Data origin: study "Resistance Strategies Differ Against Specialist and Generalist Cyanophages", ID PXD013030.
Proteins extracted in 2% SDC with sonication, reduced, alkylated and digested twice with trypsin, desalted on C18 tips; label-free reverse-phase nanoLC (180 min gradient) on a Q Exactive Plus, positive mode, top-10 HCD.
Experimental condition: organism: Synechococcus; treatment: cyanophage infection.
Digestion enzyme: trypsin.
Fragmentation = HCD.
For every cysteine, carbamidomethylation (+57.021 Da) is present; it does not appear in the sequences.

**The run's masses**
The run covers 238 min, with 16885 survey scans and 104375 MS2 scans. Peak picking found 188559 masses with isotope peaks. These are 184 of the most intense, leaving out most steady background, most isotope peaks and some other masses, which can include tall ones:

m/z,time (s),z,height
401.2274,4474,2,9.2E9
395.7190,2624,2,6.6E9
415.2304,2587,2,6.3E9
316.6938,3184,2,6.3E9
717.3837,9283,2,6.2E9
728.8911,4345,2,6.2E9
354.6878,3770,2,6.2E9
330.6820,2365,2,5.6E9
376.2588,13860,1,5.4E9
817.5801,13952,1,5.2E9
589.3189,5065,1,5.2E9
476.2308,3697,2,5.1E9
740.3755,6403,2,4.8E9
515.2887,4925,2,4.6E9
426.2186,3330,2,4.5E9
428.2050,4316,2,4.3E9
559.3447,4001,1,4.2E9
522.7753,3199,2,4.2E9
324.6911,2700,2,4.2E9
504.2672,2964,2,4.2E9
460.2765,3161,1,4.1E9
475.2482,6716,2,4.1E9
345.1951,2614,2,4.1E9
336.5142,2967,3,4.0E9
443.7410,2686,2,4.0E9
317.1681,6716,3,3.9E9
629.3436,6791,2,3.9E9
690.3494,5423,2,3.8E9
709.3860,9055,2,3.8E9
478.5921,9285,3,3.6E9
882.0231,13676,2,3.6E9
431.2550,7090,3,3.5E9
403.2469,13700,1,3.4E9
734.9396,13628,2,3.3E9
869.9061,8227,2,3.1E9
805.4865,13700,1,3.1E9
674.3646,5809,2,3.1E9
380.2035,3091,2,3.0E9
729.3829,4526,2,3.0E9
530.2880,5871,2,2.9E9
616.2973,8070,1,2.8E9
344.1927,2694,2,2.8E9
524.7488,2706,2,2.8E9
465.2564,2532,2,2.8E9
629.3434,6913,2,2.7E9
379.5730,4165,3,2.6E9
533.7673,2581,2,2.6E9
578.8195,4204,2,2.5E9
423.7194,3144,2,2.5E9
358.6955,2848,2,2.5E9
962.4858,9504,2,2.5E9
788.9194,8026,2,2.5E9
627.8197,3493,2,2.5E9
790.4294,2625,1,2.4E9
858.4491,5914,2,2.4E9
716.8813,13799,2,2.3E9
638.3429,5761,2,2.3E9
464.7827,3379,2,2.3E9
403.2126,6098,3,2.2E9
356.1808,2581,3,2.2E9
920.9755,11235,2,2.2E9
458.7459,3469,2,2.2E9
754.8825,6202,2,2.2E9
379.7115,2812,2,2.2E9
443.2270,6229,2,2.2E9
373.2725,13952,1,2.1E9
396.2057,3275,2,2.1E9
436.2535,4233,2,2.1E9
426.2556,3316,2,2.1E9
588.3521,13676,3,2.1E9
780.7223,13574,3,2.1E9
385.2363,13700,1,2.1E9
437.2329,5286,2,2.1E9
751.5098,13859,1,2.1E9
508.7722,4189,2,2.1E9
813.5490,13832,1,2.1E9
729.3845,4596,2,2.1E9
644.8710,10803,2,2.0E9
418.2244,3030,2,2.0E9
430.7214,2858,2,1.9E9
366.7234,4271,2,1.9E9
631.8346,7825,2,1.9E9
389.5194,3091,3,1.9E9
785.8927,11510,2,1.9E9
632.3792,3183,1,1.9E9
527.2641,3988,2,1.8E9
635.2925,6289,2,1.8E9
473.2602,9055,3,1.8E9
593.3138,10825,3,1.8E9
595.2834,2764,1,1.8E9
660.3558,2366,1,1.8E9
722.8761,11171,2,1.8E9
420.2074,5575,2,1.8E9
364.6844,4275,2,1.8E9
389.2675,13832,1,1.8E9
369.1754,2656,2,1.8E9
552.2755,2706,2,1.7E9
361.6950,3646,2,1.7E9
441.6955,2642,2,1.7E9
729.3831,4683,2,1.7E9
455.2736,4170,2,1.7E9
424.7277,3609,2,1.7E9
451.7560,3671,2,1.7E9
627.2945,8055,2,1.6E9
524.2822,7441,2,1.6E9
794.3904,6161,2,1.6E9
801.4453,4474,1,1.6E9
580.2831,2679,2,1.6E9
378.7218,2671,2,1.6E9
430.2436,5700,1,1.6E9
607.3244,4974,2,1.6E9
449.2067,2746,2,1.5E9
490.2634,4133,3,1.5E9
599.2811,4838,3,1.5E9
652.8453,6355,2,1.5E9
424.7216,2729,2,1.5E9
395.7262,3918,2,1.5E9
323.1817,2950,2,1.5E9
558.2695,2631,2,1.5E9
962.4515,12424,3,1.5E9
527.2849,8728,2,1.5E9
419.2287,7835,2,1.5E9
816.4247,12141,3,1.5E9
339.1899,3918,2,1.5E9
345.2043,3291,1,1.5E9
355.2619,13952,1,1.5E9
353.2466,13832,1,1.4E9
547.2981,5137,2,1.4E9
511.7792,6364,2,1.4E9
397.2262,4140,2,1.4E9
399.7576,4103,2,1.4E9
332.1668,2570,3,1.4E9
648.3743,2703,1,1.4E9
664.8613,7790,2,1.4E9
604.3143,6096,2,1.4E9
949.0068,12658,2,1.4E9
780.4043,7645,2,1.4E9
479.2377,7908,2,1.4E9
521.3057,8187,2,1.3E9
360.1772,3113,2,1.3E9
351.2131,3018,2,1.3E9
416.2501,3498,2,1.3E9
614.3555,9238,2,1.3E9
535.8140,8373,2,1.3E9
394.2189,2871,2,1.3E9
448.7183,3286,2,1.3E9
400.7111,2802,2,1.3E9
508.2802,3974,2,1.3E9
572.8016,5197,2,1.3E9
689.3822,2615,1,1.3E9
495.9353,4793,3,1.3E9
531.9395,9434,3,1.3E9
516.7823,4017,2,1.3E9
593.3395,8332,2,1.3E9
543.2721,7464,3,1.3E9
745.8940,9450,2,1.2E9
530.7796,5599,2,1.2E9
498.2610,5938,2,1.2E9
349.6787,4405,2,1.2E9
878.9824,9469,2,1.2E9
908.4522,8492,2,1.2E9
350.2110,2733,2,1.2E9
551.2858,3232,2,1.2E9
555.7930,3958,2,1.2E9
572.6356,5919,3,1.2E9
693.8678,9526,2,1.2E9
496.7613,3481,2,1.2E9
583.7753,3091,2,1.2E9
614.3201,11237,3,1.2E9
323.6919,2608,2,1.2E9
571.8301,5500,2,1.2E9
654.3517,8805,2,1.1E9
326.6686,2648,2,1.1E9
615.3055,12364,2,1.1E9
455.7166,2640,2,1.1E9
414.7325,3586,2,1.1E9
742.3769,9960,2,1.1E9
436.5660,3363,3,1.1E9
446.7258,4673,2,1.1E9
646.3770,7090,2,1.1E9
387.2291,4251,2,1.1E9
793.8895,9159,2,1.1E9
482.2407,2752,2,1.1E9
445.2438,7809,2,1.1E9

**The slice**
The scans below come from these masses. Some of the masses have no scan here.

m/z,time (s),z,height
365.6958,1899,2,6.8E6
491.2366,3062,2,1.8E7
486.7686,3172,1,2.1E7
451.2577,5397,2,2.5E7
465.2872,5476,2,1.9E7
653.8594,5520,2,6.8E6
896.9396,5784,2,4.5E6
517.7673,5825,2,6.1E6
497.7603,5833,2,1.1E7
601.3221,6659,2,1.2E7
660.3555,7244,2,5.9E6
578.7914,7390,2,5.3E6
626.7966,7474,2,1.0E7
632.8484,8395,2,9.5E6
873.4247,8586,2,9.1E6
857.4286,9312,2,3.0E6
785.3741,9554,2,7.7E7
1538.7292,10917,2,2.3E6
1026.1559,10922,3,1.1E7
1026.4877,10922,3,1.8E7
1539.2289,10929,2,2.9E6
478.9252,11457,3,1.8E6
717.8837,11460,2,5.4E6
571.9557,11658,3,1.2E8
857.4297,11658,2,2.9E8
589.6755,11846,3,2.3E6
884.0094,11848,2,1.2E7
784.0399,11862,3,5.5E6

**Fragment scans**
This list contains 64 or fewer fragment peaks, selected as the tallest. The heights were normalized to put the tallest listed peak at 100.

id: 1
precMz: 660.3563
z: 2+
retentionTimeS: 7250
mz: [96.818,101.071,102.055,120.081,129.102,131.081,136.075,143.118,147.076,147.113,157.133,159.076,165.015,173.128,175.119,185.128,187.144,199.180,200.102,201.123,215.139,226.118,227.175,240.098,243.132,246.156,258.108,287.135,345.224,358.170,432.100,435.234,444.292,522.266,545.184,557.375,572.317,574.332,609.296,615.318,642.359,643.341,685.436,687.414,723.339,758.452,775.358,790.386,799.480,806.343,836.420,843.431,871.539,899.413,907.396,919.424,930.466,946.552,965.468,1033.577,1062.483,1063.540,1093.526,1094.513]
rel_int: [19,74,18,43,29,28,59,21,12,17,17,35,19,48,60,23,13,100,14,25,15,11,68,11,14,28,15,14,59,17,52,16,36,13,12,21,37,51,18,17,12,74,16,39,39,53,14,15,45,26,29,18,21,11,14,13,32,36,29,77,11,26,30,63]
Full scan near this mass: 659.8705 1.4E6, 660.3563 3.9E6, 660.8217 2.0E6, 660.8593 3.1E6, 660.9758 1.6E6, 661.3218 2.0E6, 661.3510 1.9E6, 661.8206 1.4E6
Candidates:
1) SAQSFNQLVVAR, probability 99%
Assigned peaks: 1033.577 (y9), 101.071 (immonium Q), 175.119 (y1), 345.224 (y3), 799.480 (y7), 120.081 (immonium F), 572.317 (y10-H2O++), 444.292 (y4), 946.552 (y8), 159.076 (b2), 131.081 (a2), 246.156 (y2), 557.375 (y5), 685.436 (y6), 287.135 (b3)

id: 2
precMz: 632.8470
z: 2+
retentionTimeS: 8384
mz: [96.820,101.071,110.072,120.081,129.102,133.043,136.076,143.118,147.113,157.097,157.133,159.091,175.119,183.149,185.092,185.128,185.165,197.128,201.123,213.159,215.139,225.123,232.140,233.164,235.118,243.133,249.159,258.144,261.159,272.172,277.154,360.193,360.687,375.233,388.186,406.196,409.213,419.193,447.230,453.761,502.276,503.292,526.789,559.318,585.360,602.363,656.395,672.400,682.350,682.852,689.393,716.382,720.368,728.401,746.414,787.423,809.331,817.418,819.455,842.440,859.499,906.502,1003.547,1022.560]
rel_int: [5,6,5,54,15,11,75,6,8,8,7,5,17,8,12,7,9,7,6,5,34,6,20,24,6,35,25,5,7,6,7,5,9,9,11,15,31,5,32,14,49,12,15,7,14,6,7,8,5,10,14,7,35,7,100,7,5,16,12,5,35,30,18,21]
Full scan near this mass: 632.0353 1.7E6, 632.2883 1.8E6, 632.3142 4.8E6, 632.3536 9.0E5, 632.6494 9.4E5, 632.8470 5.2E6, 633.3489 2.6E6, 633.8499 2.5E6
Candidates:
1) ELYIGSVQSLR, probability 99%
Assigned peaks: 746.414 (y7), 136.076 (immonium Y), 243.133 (b2), 859.499 (y8), 215.139 (a2), 1022.560 (y9), 175.119 (y1), 406.196 (b3), 689.393 (y6), 503.292 (y4), 388.186 (b3-H2O), 375.233 (y3), 559.318 (y10-H2O++), 728.401 (y7-H2O), 602.363 (y5), 225.123 (b2-H2O), 101.071 (immonium Q), 258.144 (internal IGS)

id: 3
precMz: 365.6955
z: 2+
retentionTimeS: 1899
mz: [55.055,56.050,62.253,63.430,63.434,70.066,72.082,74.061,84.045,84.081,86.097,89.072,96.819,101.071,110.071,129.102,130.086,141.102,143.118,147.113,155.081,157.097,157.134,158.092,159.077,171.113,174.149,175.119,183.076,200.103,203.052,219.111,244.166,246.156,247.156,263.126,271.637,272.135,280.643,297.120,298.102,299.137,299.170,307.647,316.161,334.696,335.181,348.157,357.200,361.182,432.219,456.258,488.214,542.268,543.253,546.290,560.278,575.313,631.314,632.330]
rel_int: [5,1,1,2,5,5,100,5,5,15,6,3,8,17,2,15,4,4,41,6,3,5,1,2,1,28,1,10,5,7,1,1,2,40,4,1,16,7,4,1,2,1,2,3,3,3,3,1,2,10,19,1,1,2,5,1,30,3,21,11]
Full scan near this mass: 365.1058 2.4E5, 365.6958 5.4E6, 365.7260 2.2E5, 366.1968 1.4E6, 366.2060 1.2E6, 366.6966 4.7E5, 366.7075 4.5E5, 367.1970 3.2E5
Candidates:
1) VAQADAR, probability 99%
Assigned peaks: 72.082 (immonium V), 143.118 (a2), 246.156 (y2), 560.278 (y5), 171.113 (b2), 631.314 (y6), 432.219 (y4), 101.071 (immonium Q), 271.637 (y5-H2O++), 175.119 (y1), 361.182 (y3), 200.103 (internal AQ), 84.045 (immonium Q-NH3), 543.253 (y5-NH3), 280.643 (y5++), 316.161 (y6++), 307.647 (y6-NH3++), 158.092 (y1-NH3), 542.268 (y5-H2O), 299.170 (b3)

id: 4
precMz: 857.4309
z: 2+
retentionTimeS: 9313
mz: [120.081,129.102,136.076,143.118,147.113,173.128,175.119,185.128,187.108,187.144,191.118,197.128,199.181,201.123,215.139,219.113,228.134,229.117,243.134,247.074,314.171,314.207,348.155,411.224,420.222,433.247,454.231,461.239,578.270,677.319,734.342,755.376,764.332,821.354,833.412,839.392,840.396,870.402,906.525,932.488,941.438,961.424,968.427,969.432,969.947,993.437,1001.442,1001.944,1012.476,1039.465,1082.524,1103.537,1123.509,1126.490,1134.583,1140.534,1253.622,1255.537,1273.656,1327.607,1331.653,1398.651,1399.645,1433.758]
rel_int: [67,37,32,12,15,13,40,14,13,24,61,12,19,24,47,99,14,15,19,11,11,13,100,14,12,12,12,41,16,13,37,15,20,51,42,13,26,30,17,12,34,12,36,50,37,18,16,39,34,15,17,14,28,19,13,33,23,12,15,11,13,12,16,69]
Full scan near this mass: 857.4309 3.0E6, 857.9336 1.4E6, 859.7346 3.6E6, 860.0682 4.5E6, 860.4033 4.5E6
Candidates:
1) FAELIQAADNVMTYK, probability 99%
Assigned peaks: 348.155 (b3), 219.113 (b2), 120.081 (immonium F), 191.118 (a2), 461.239 (b4), 129.102 (y1-H2O), 1012.476 (y9), 941.438 (y8), 1140.534 (y10), 136.076 (immonium Y), 870.402 (y7), 1123.509 (y10-NH3), 1253.622 (y11), 147.113 (y1), 755.376 (y6), 411.224 (y3), 433.247 (a4), 314.171 (internal AEL)

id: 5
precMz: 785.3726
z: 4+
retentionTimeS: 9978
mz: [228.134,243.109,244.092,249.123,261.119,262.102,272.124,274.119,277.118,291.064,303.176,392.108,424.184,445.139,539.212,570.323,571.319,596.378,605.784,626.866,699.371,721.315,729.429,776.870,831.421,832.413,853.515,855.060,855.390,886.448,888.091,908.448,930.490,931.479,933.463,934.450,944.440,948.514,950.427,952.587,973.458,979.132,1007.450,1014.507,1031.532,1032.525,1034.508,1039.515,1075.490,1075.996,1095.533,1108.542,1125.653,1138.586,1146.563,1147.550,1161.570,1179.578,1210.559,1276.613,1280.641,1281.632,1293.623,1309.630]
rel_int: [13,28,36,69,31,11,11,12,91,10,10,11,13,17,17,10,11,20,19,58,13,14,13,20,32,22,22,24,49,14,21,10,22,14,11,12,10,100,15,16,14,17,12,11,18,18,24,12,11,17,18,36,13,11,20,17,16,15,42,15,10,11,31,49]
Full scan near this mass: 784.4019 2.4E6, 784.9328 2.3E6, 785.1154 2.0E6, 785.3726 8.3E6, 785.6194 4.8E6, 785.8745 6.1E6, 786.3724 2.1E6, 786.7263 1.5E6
Candidates:
1) TTSWVWNLHANAHDFDAHTSDLQEVSR picked at isotope +1, probability 45%
2) TTSWVWNLHAN(deam)AHDFDAHTSDLQEVSR, probability 5%
3) another sequence or form, probability 50%
Either deamidation, or the instrument picked a heavier isotope.
Assigned peaks, assuming the first: 855.390 (y22+++ isotope), 1108.542 (b9-NH3), 1293.623 (b11-NH3), 1034.508 (y9), 855.060 (y22+++), 888.091 (y23+++), 1075.996 (y19++ isotope), 979.132 (y25+++), 1179.578 (b10-NH3), 933.463 (y8), 272.124 (b3-H2O), 1075.490 (y19++)

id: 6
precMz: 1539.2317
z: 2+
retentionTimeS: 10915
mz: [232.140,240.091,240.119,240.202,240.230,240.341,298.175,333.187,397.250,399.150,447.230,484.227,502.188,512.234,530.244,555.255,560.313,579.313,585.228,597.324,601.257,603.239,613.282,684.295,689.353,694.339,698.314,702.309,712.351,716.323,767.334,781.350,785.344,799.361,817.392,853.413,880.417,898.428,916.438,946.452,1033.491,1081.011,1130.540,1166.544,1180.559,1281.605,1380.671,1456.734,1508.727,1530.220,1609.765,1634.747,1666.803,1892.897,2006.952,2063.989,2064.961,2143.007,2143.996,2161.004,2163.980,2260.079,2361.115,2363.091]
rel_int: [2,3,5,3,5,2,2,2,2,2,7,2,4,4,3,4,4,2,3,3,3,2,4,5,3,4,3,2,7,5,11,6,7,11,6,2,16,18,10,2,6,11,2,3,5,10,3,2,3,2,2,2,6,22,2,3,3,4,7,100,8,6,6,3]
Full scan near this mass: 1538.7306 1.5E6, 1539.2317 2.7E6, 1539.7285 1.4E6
Candidates:
1) WDAETLTVPGNPEGTQVTFSEQEINTGR picked at isotope +1, probability 99%
Assigned peaks: 2161.004 (y20), 1892.897 (y17), 898.428 (y16++), 1081.011 (y20++), 799.361 (b7-H2O), 1281.605 (b12), 916.438 (b8), 2143.996 (y20-NH3), 447.230 (y4), 1033.491 (y9), 1666.803 (y15), 2361.115 (y22), 716.323 (b6), 1180.559 (y10), 502.188 (b4), 560.313 (y5), 2143.007 (y20-H2O), 585.228 (b5-H2O), 1380.671 (y12), 698.314 (b6-H2O), 1508.727 (y13), 689.353 (y6), 1166.544 (b11-H2O), 946.452 (y8), 333.187 (y3), 232.140 (y2), 603.239 (b5), 1530.220 (parent-NH3++), 1130.540 (y21++), 2006.952 (y18), 1609.765 (y14), 298.175 (internal TVP)

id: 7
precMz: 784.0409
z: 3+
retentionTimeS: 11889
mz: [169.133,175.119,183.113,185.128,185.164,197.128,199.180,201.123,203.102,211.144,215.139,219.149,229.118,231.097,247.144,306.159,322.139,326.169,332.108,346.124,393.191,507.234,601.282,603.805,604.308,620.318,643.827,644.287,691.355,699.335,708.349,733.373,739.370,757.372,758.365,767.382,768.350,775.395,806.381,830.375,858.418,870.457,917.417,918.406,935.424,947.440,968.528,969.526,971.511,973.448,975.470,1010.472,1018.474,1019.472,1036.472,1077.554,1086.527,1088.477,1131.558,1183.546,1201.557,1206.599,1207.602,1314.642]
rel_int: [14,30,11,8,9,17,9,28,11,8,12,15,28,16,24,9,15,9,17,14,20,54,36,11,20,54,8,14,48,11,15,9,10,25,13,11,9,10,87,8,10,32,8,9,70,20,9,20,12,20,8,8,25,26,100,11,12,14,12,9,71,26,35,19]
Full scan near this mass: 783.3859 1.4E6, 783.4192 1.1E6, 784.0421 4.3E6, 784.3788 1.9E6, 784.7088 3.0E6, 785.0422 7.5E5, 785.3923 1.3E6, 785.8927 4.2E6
Candidates:
1) LDGDDKLLTDDITEDALNSMR, probability 99%
Assigned peaks: 1036.472 (y9), 806.381 (y7), 1201.557 (b11), 935.424 (y8), 507.234 (y4), 620.318 (y5), 691.355 (y6), 601.282 (b11++), 870.457 (b8), 175.119 (y1), 201.123 (a2), 229.118 (b2), 757.372 (b7), 393.191 (y3), 1314.642 (b12), 332.108 (internal TDD), 197.128 (internal LT-H2O), 231.097 (internal TE), 708.349 (b13++), 346.124 (internal TED), 644.287 (b6), 1086.527 (b10), 971.511 (b9), 215.139 (internal LT), 203.102 (internal TE-CO), 918.406 (y8-NH3), 1183.546 (b11-H2O), 306.159 (y2), 917.417 (y8-H2O), 185.128 (internal AL), 975.470 (y17++), 830.375 (b15++)

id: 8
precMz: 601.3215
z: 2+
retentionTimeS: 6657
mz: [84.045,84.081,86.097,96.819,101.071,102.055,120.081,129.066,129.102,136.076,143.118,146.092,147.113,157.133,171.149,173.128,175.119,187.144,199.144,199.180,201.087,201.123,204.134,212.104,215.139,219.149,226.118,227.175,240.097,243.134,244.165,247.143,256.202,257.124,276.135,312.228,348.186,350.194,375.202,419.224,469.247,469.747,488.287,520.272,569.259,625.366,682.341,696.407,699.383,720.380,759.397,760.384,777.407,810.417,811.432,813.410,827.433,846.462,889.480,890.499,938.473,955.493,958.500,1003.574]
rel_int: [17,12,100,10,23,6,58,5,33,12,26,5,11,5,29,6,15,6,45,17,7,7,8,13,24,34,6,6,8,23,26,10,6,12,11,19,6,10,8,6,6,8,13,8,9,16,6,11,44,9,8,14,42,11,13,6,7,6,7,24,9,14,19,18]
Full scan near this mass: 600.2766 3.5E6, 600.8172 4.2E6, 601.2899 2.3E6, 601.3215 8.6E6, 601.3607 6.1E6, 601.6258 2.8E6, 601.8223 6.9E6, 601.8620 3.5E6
Candidates:
1) VFQQPNPFPK, probability 99%
Assigned peaks: 120.081 (immonium F), 699.383 (y6), 219.149 (a2), 129.102 (y1-H2O), 244.165 (y2), 101.071 (immonium Q), 84.045 (immonium Q-NH3), 955.493 (y8), 488.287 (y4), 84.081 (immonium K-NH3), 147.113 (y1), 810.417 (y7-NH3), 247.143 (b2), 350.194 (y6++), 938.473 (y8-NH3), 375.202 (b3), 827.433 (y7)

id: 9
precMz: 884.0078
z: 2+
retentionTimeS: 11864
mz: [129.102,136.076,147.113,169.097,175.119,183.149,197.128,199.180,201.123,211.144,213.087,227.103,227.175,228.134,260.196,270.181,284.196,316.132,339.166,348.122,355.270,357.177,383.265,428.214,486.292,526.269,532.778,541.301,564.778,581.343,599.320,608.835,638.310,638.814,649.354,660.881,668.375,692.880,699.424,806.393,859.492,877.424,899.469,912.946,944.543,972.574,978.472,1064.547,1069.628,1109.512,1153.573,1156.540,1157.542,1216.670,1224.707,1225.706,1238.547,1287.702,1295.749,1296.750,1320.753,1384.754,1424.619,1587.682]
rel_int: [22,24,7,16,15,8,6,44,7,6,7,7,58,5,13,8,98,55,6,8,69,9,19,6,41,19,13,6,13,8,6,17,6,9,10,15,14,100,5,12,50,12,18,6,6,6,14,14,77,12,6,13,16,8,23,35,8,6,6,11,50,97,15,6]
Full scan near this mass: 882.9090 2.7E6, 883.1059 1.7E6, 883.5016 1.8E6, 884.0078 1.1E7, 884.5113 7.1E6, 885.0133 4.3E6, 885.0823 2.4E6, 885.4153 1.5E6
Candidates:
1) LIGVPAM(ox)PLPLYPELK, probability 99%
Assigned peaks: 692.880 (y12++), 284.196 (b3), 1384.754 (y12), 1069.628 (y9), 355.270 (a4), 227.175 (b2), 316.132 (internal PAM(ox)), 859.492 (y7), 1320.753 (y12-CH4SO), 199.180 (a2), 486.292 (y4), 136.076 (immonium Y), 129.102 (y1-H2O), 383.265 (b4), 526.269 (internal PAM(ox)PL), 608.835 (y10++), 169.097 (internal PA), 660.881 (y12-CH4SO++), 260.196 (y2), 649.354 (y5), 183.149 (internal PL-CO), 270.181 (internal IGV), 1216.670 (y10), 227.103 (internal PE), 147.113 (y1), 211.144 (internal PL), 1287.702 (y11), 197.128 (internal VP), 972.574 (y8)

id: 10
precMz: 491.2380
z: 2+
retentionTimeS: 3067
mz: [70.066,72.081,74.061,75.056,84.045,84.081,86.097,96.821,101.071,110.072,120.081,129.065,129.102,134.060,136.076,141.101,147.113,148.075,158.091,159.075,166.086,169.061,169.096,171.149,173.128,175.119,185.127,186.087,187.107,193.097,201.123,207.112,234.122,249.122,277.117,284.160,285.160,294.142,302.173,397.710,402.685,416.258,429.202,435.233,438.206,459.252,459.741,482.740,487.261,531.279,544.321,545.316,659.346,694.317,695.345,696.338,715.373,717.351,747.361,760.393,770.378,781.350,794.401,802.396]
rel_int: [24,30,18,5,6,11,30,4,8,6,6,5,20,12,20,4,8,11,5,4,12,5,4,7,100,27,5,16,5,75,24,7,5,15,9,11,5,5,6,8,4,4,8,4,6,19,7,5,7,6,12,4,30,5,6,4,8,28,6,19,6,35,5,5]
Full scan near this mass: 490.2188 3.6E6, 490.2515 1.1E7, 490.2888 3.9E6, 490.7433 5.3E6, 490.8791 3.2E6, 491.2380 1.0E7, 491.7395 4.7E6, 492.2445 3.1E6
Candidates:
1) TVSGSDLM(ox)R, probability 95%
Assigned peaks: 173.128 (a2), 781.350 (y7), 72.081 (immonium V), 86.097 (immonium L/I), 717.351 (y7-CH4SO), 175.119 (y1), 201.123 (b2), 74.061 (a1), 694.317 (y6), 158.091 (y1-NH3), 435.233 (y3)

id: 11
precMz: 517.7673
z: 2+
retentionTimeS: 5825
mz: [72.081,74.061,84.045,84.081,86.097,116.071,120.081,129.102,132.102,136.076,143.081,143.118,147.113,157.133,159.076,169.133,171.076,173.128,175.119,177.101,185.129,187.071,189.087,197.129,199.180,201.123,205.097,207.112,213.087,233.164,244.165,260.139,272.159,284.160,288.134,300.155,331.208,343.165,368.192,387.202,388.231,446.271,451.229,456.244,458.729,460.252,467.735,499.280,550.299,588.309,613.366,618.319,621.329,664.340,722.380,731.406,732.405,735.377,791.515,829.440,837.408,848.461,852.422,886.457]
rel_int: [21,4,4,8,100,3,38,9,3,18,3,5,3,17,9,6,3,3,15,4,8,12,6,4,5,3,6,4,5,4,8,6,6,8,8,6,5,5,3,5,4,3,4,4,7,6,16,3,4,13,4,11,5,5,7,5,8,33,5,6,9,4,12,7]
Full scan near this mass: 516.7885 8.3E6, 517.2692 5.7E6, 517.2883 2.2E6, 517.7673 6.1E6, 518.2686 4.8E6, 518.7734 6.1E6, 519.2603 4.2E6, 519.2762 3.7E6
Candidates:
1) DAIFQEGVR, probability 99%
Assigned peaks: 86.097 (immonium L/I), 120.081 (immonium F), 735.377 (y6), 72.081 (immonium V), 157.133 (internal AI-CO), 175.119 (y1), 588.309 (y5), 187.071 (b2), 159.076 (a2), 185.129 (internal AI), 300.155 (b3), 272.159 (a3), 460.252 (y4), 331.208 (y3), 84.045 (immonium E-H2O), 848.461 (y7), 368.192 (y6++)
Likely also present: VPDTAVFER/2 at m/z 517.27, with 197.129 (b2), 451.229 (y3), 550.299 (y4), 722.380 (y6), 837.408 (y7)

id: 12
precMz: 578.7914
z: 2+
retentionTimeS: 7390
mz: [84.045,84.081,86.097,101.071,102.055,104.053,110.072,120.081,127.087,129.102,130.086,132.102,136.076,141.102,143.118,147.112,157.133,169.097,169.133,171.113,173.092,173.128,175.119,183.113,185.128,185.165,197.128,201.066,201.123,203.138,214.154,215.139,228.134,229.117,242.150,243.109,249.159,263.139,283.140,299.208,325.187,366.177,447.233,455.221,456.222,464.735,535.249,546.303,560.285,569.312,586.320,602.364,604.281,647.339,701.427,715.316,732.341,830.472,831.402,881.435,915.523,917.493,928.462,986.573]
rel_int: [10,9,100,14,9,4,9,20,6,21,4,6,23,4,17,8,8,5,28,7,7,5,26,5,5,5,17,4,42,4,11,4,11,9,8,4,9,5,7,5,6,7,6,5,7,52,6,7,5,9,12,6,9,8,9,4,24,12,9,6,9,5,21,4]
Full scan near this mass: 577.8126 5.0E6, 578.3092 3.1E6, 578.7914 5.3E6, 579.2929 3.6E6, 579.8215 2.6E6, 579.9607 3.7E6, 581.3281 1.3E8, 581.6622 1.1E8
Candidates:
1) DLPVQQWDR, probability 99%
Assigned peaks: 86.097 (immonium L/I), 464.735 (y7++), 201.123 (a2), 169.133 (internal PV-CO), 175.119 (y1), 732.341 (y5), 928.462 (y7), 197.128 (internal PV), 101.071 (immonium Q), 84.045 (immonium Q-NH3), 604.281 (y4), 229.117 (b2), 831.402 (y6), 456.222 (y7-NH3++), 325.187 (internal PVQ), 715.316 (y5-NH3)
Likely also present: GLGVEVTQVVR/2 at m/z 578.84, with 171.113 (b2), 228.134 (b3), 602.364 (y5), 701.427 (y6), 830.472 (y7)

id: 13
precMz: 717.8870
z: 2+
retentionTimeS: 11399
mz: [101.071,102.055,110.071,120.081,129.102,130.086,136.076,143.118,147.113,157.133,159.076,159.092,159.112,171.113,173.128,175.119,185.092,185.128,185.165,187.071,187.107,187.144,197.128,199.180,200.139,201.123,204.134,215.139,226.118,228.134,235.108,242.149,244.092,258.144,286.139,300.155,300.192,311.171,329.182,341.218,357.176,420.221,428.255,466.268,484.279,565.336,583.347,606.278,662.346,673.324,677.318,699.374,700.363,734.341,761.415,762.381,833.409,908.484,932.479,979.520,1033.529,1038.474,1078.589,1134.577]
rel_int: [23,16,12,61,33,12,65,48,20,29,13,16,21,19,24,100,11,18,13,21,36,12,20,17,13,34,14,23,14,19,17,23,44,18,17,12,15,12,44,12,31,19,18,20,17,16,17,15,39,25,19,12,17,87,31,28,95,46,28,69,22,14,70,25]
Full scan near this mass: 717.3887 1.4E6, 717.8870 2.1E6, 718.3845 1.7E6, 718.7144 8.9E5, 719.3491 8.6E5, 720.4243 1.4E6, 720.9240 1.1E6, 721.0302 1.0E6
Candidates:
1) GEGIVAFVTLESGR, probability 90%
Assigned peaks: 175.119 (y1), 1078.589 (y10), 979.520 (y9), 120.081 (immonium F), 908.484 (y8), 329.182 (a4), 244.092 (b3), 662.346 (y6), 761.415 (y7), 357.176 (b4), 187.071 (b2), 102.055 (immonium E), 159.076 (a2), 300.155 (internal EGI), 341.218 (internal GIVA)
Likely also present: SVITTVVGAADSASR/2 at m/z 717.38, with 187.107 (b2), 300.192 (b3), 420.221 (y4), 677.318 (y7), 734.341 (y8), 833.409 (y9), 932.479 (y10), 1033.529 (y11), 1134.577 (y12)

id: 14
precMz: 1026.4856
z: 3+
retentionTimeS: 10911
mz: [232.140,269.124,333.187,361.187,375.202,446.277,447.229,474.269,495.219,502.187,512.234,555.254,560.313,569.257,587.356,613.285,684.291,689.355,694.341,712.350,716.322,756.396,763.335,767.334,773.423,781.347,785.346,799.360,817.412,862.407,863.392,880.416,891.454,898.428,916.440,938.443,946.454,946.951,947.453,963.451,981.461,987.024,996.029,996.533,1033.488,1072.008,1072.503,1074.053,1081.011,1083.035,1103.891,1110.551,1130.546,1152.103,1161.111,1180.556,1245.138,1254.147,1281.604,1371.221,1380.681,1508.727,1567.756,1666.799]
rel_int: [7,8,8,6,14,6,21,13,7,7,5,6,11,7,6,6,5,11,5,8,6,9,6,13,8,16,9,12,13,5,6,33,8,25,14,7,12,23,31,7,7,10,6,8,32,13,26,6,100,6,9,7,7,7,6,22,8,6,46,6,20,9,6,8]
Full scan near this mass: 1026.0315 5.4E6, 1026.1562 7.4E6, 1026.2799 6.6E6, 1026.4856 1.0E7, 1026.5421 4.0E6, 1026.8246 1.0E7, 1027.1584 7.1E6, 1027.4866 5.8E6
Candidates:
1) WDAETLTVPGNPEGTQVTFSEQEINTGR picked at isotope +1, probability 99%
Assigned peaks: 1081.011 (y20++), 1281.604 (b12), 1033.488 (y9), 947.453 (y17++ isotope), 1072.503 (y20-NH3++), 898.428 (y16++), 946.951 (y17++), 1180.556 (y10), 447.229 (y4), 1380.681 (y12), 916.440 (b8), 1072.008 (y20-H2O++), 817.412 (y7), 946.454 (y8), 799.360 (b7-H2O), 560.313 (y5), 689.355 (y6), 1508.727 (y13), 1666.799 (y15), 269.124 (internal PGN), 333.187 (y3), 495.219 (internal PGNPE), 232.140 (y2), 1130.546 (y21++), 502.187 (b4), 938.443 (y17-NH3++), 716.322 (b6)

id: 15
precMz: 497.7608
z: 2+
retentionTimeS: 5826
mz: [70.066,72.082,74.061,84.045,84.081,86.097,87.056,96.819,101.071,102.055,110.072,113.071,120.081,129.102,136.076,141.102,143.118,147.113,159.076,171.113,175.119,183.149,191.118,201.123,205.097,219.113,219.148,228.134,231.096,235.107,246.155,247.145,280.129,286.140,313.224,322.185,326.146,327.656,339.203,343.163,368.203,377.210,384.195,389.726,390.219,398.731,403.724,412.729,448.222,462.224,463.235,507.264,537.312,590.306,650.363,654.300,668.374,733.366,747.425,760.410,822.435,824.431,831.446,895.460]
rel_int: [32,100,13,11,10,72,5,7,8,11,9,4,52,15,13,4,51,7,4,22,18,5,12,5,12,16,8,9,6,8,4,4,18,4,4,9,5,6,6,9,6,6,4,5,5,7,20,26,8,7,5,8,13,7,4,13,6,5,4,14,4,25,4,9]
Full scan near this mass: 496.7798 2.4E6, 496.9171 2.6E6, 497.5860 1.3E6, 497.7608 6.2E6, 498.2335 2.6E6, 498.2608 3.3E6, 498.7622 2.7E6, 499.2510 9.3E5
Candidates:
1) VAGLM(ox)NAFR, probability 99%
Assigned peaks: 72.082 (immonium V), 86.097 (immonium L/I), 120.081 (immonium F), 143.118 (a2), 171.113 (b2), 175.119 (y1), 219.113 (internal AF), 760.410 (y7-CH4SO), 654.300 (y5), 191.118 (internal AF-CO), 322.185 (y2), 228.134 (b3), 448.222 (y8++), 507.264 (y4), 590.306 (y5-CH4SO), 327.656 (y5++), 87.056 (immonium N), 384.195 (y6++), 831.446 (y8-CH4SO)

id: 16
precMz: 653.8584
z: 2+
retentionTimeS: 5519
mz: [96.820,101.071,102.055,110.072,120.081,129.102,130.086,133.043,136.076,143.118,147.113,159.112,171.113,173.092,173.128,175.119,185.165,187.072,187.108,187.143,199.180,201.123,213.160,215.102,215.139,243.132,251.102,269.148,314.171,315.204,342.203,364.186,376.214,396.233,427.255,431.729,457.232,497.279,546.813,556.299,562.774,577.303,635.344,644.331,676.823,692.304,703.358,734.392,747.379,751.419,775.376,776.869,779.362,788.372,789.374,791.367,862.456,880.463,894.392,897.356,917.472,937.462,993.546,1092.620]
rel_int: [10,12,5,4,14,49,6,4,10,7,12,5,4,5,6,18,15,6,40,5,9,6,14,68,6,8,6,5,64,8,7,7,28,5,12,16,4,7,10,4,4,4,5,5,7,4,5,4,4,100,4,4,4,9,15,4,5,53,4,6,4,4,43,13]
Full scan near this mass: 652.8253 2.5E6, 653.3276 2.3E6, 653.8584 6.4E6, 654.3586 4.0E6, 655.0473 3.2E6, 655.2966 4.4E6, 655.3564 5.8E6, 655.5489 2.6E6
Candidates:
1) DVVIEPQTHLR, probability 99%
Assigned peaks: 751.419 (y6), 215.102 (b2), 314.171 (b3), 880.463 (y7), 993.546 (y8), 187.108 (a2), 376.214 (y6++), 175.119 (y1), 431.729 (y7-H2O++), 185.165 (internal VI-CO), 213.160 (internal VI), 1092.620 (y9), 427.255 (b4), 101.071 (immonium Q), 546.813 (y9++), 243.132 (internal IE), 497.279 (y8++), 342.203 (internal VIE), 215.139 (internal IE-CO), 635.344 (b6-H2O), 102.055 (immonium E), 862.456 (y7-H2O), 556.299 (b5), 110.072 (immonium H), 734.392 (y6-NH3)

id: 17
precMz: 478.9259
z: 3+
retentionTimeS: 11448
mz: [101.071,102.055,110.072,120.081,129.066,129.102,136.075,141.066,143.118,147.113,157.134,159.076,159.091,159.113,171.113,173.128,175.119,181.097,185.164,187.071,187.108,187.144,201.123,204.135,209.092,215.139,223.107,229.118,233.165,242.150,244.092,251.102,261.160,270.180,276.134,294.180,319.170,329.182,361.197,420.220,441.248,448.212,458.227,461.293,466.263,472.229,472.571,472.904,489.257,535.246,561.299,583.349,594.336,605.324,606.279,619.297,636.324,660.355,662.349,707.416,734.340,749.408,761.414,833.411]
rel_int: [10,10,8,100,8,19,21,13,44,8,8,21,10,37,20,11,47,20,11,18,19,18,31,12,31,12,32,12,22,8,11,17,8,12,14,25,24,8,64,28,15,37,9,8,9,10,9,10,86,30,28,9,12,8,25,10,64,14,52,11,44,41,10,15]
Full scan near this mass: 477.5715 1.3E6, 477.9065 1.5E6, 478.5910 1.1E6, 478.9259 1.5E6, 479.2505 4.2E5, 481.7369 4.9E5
The same neutral mass as scan 13, in a different charge state. Recurring here: scan 13's b2, b3, y1, y6 and y7.
Candidates:
1) GEGIVAFVTLESGR, probability 99%
Assigned peaks: 120.081 (immonium F), 662.349 (y6), 175.119 (y1), 448.212 (y4), 561.299 (y5), 319.170 (y3), 159.076 (a2), 187.071 (b2), 270.180 (internal GIV), 244.092 (b3), 102.055 (immonium E), 761.414 (y7)

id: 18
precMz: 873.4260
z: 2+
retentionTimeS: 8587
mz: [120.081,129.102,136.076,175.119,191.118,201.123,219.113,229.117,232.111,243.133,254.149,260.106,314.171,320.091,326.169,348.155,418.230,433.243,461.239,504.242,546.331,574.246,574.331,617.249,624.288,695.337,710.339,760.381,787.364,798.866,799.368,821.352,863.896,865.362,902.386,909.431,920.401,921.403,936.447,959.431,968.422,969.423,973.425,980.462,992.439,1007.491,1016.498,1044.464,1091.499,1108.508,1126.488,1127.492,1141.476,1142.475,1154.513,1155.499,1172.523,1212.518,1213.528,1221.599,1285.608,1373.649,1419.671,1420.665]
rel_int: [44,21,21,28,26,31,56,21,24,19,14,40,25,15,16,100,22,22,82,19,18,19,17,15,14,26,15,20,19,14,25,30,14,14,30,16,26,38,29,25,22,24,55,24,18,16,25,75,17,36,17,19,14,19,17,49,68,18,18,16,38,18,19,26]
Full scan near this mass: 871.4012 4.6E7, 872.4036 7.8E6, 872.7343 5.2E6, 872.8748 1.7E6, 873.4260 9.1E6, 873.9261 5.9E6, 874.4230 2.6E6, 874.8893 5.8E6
Compared with scan 4, this peptide measures about 31.99 Da heavier. Recurring here: scan 4's b2, b3 and b4. Moved by the same mass: scan 4's y6 to 787.364, y7 to 902.386, y8 to 973.425, y9 to 1044.464, y10 to 1172.523.
Candidates:
1) FAELIQAADNVM(diox)TYK, probability 90%
Assigned peaks: 348.155 (b3), 461.239 (b4), 1044.464 (y9), 1172.523 (y10), 219.113 (b2), 973.425 (y8), 1155.499 (y10-NH3), 120.081 (immonium F), 1285.608 (y11), 902.386 (y7), 191.118 (a2), 314.171 (internal AEL), 433.243 (a4), 129.102 (y1-H2O), 136.076 (immonium Y), 787.364 (y6), 243.133 (internal EL), 1154.513 (y10-H2O)

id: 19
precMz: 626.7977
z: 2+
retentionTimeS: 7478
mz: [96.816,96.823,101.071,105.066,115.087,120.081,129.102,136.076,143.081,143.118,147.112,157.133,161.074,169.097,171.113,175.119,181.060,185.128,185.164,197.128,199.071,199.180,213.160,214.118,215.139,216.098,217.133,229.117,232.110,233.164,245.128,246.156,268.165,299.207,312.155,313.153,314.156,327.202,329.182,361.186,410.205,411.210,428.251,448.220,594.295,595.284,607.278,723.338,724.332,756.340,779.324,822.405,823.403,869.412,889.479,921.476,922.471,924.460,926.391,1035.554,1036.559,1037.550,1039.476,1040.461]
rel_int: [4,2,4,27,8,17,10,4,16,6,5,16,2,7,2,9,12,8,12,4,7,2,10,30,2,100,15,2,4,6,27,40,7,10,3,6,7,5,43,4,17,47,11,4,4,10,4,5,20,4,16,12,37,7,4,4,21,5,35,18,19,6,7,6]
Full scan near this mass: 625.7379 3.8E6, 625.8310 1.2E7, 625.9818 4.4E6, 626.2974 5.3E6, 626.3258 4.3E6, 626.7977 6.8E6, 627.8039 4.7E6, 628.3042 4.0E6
Candidates:
1) AAAIFGDDDMVK, probability 99%
Assigned peaks: 926.391 (y8), 214.118 (b3), 120.081 (immonium F), 143.081 (b2), 779.324 (y7), 299.207 (a4), 129.102 (y1-H2O), 115.087 (a2), 1039.476 (y9), 327.202 (b4), 147.112 (y1), 607.278 (y5)
Likely also present: SQLVVEFSNAR/2 at m/z 625.33, with 175.119 (y1), 216.098 (b2), 246.156 (y2), 329.182 (b3), 428.251 (b4), 594.295 (y5), 723.338 (y6), 822.405 (y7), 921.476 (y8)

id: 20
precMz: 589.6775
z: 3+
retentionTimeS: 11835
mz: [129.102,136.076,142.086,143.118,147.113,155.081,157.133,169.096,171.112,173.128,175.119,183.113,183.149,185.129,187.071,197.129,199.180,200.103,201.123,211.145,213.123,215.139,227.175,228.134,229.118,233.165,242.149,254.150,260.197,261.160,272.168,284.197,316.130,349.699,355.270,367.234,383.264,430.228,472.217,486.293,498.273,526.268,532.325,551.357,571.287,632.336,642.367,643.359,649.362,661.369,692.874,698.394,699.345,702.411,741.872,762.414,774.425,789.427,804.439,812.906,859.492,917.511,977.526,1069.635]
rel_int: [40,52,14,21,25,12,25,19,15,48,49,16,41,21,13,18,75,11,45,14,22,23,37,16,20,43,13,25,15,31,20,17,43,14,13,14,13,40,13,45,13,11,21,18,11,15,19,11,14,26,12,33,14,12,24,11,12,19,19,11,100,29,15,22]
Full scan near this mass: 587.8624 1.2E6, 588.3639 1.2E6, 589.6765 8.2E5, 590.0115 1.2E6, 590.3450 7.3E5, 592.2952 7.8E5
Same neutral mass as scan 9, at another charge and at about the same time. Shared peaks include that scan's b4, y1, y2, y4, y5, y7, y9 and y12++.
Candidates:
1) LIGVPAM(ox)PLPLYPELK, probability 99%
Assigned peaks: 859.492 (y7), 199.180 (a2), 136.076 (immonium Y), 486.293 (y4), 316.130 (internal PAM(ox)), 129.102 (y1-H2O), 227.175 (b2), 698.394 (b7), 147.113 (y1), 254.150 (internal GVP), 1069.635 (y9), 551.357 (b6), 284.197 (b3), 260.197 (y2), 632.336 (y5-NH3), 367.234 (internal IGVP), 649.362 (y5), 355.270 (a4), 383.264 (b4), 692.874 (y12++), 526.268 (internal PAM(ox)PL), 762.414 (y14-NH3++)

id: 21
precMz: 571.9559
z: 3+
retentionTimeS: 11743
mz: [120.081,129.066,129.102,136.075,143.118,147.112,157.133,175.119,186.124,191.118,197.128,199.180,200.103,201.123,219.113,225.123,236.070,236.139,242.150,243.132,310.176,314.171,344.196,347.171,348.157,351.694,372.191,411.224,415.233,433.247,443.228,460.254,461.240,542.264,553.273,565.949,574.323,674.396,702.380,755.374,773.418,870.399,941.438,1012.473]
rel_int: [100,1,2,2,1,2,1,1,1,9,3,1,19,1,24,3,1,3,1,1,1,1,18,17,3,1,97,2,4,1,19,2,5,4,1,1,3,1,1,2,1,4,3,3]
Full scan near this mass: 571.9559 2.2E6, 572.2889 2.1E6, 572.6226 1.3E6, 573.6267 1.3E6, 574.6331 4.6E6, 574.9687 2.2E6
The same neutral mass as scan 4, at another charge, but 41 min later. The peaks in common include that scan's b3, b4, y1, y3, y6, y7, y8 and y9.
Candidates:
1) FAELIQAADNVMTYK, probability 99%
Assigned peaks: 120.081 (immonium F), 219.113 (b2), 443.228 (b4-H2O), 200.103 (internal QA), 191.118 (a2), 461.240 (b4), 870.399 (y7), 542.264 (y4), 348.157 (b3), 1012.473 (y9), 574.323 (b5), 225.123 (internal EL-H2O), 941.438 (y8), 136.075 (immonium Y), 755.374 (y6), 411.224 (y3), 129.102 (y1-H2O), 147.112 (y1), 310.176 (y2), 773.418 (b7), 565.949 (parent-H2O+++), 702.380 (b6), 314.171 (internal AEL), 243.132 (internal EL), 433.247 (a4), 242.150 (internal IQ)

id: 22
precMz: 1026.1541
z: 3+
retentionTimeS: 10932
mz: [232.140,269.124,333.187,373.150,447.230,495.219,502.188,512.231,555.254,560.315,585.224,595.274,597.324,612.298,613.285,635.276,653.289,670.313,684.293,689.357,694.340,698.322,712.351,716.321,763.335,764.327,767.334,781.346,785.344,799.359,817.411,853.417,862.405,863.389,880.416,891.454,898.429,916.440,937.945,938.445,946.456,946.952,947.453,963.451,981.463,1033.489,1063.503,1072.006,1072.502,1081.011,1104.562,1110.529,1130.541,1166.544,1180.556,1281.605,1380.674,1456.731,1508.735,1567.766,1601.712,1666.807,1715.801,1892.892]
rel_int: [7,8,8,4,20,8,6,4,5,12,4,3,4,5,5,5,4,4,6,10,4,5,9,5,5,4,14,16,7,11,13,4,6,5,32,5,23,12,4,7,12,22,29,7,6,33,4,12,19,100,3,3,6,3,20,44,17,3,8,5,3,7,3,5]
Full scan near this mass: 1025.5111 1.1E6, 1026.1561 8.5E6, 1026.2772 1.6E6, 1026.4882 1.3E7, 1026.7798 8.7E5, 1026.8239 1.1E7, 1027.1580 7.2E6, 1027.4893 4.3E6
Candidates:
1) WDAETLTVPGNPEGTQVTFSEQEINTGR, probability 99%
Assigned peaks: 1081.011 (y20++), 1281.605 (b12), 1033.489 (y9), 947.453 (y17++ isotope), 898.429 (y16++), 946.952 (y17++), 447.230 (y4), 1180.556 (y10), 1072.502 (y20-NH3++), 1380.674 (y12), 817.411 (y7), 916.440 (b8), 946.456 (y8), 1072.006 (y20-H2O++), 560.315 (y5), 799.359 (b7-H2O), 689.357 (y6), 495.219 (internal PGNPE), 269.124 (internal PGN), 1508.735 (y13), 333.187 (y3), 1666.807 (y15), 938.445 (y17-NH3++), 232.140 (y2), 1130.541 (y21++), 502.188 (b4), 716.321 (b6), 612.298 (internal PEGTQV), 1892.892 (y17), 373.150 (b3), 585.224 (b5-H2O), 937.945 (y17-H2O++), 1166.544 (b11-H2O)

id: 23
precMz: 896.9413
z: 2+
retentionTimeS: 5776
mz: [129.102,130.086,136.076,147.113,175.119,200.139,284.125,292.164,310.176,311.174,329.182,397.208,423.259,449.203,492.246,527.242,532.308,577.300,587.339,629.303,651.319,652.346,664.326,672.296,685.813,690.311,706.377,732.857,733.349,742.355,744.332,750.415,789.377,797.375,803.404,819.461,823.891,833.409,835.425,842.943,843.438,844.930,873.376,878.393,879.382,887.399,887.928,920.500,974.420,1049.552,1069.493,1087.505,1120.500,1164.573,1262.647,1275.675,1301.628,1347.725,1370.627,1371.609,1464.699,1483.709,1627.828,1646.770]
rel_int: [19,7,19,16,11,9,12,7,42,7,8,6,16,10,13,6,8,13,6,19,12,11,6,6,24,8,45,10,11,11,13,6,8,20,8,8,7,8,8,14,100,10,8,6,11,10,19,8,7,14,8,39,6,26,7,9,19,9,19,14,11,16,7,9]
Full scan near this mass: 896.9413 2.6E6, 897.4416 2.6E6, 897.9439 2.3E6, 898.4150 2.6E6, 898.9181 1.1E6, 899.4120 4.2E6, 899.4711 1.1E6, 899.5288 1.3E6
Candidates:
1) AKEYHDETLPADIYK, probability 99%
Assigned peaks: 706.377 (y6), 310.176 (y2), 1087.505 (b9), 1164.573 (y10), 685.813 (b12++), 797.375 (y13++), 629.303 (b5), 129.102 (y1-H2O), 887.928 (parent-H2O++), 1301.628 (y11), 136.076 (immonium Y), 1370.627 (b12), 147.113 (y1), 423.259 (y3), 1483.709 (b13), 1049.552 (y9), 492.246 (b4), 744.332 (b6), 284.125 (internal PAD), 651.319 (y11++), 733.349 (b13-H2O++), 742.355 (b13++), 1464.699 (y12), 732.857 (y12++), 1646.770 (b14), 200.139 (b2), 1069.493 (b9-H2O), 329.182 (b3), 819.461 (y7), 920.500 (y8), 873.376 (b7), 823.891 (b14++), 292.164 (y2-H2O), 974.420 (b8), 311.174 (b3-H2O), 130.086 (y1-NH3), 397.208 (internal LPAD)

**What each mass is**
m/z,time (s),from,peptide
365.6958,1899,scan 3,VAQADAR
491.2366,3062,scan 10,TVSGSDLM(ox)R
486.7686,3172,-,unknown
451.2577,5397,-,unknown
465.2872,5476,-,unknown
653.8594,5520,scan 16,DVVIEPQTHLR
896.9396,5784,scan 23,AKEYHDETLPADIYK
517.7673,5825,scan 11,DAIFQEGVR
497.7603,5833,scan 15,VAGLM(ox)NAFR
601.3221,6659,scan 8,VFQQPNPFPK
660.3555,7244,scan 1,SAQSFNQLVVAR
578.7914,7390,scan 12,DLPVQQWDR
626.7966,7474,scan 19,AAAIFGDDDMVK
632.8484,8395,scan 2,ELYIGSVQSLR
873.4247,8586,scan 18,FAELIQAADNVM(diox)TYK
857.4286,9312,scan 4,FAELIQAADNVMTYK
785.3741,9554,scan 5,TTSWVWNLHANAHDFDAHTSDLQEVSR picked at isotope +1 (only a guess)
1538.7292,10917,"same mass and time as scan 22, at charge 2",WDAETLTVPGNPEGTQVTFSEQEINTGR
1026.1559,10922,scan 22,WDAETLTVPGNPEGTQVTFSEQEINTGR
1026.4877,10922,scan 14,WDAETLTVPGNPEGTQVTFSEQEINTGR picked at isotope +1
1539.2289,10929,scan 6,WDAETLTVPGNPEGTQVTFSEQEINTGR picked at isotope +1
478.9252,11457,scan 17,GEGIVAFVTLESGR
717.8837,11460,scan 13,GEGIVAFVTLESGR
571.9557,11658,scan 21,FAELIQAADNVMTYK
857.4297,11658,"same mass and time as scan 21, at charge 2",FAELIQAADNVMTYK
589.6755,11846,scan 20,LIGVPAM(ox)PLPLYPELK
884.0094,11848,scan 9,LIGVPAM(ox)PLPLYPELK
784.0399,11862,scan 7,LDGDDKLLTDDITEDALNSMR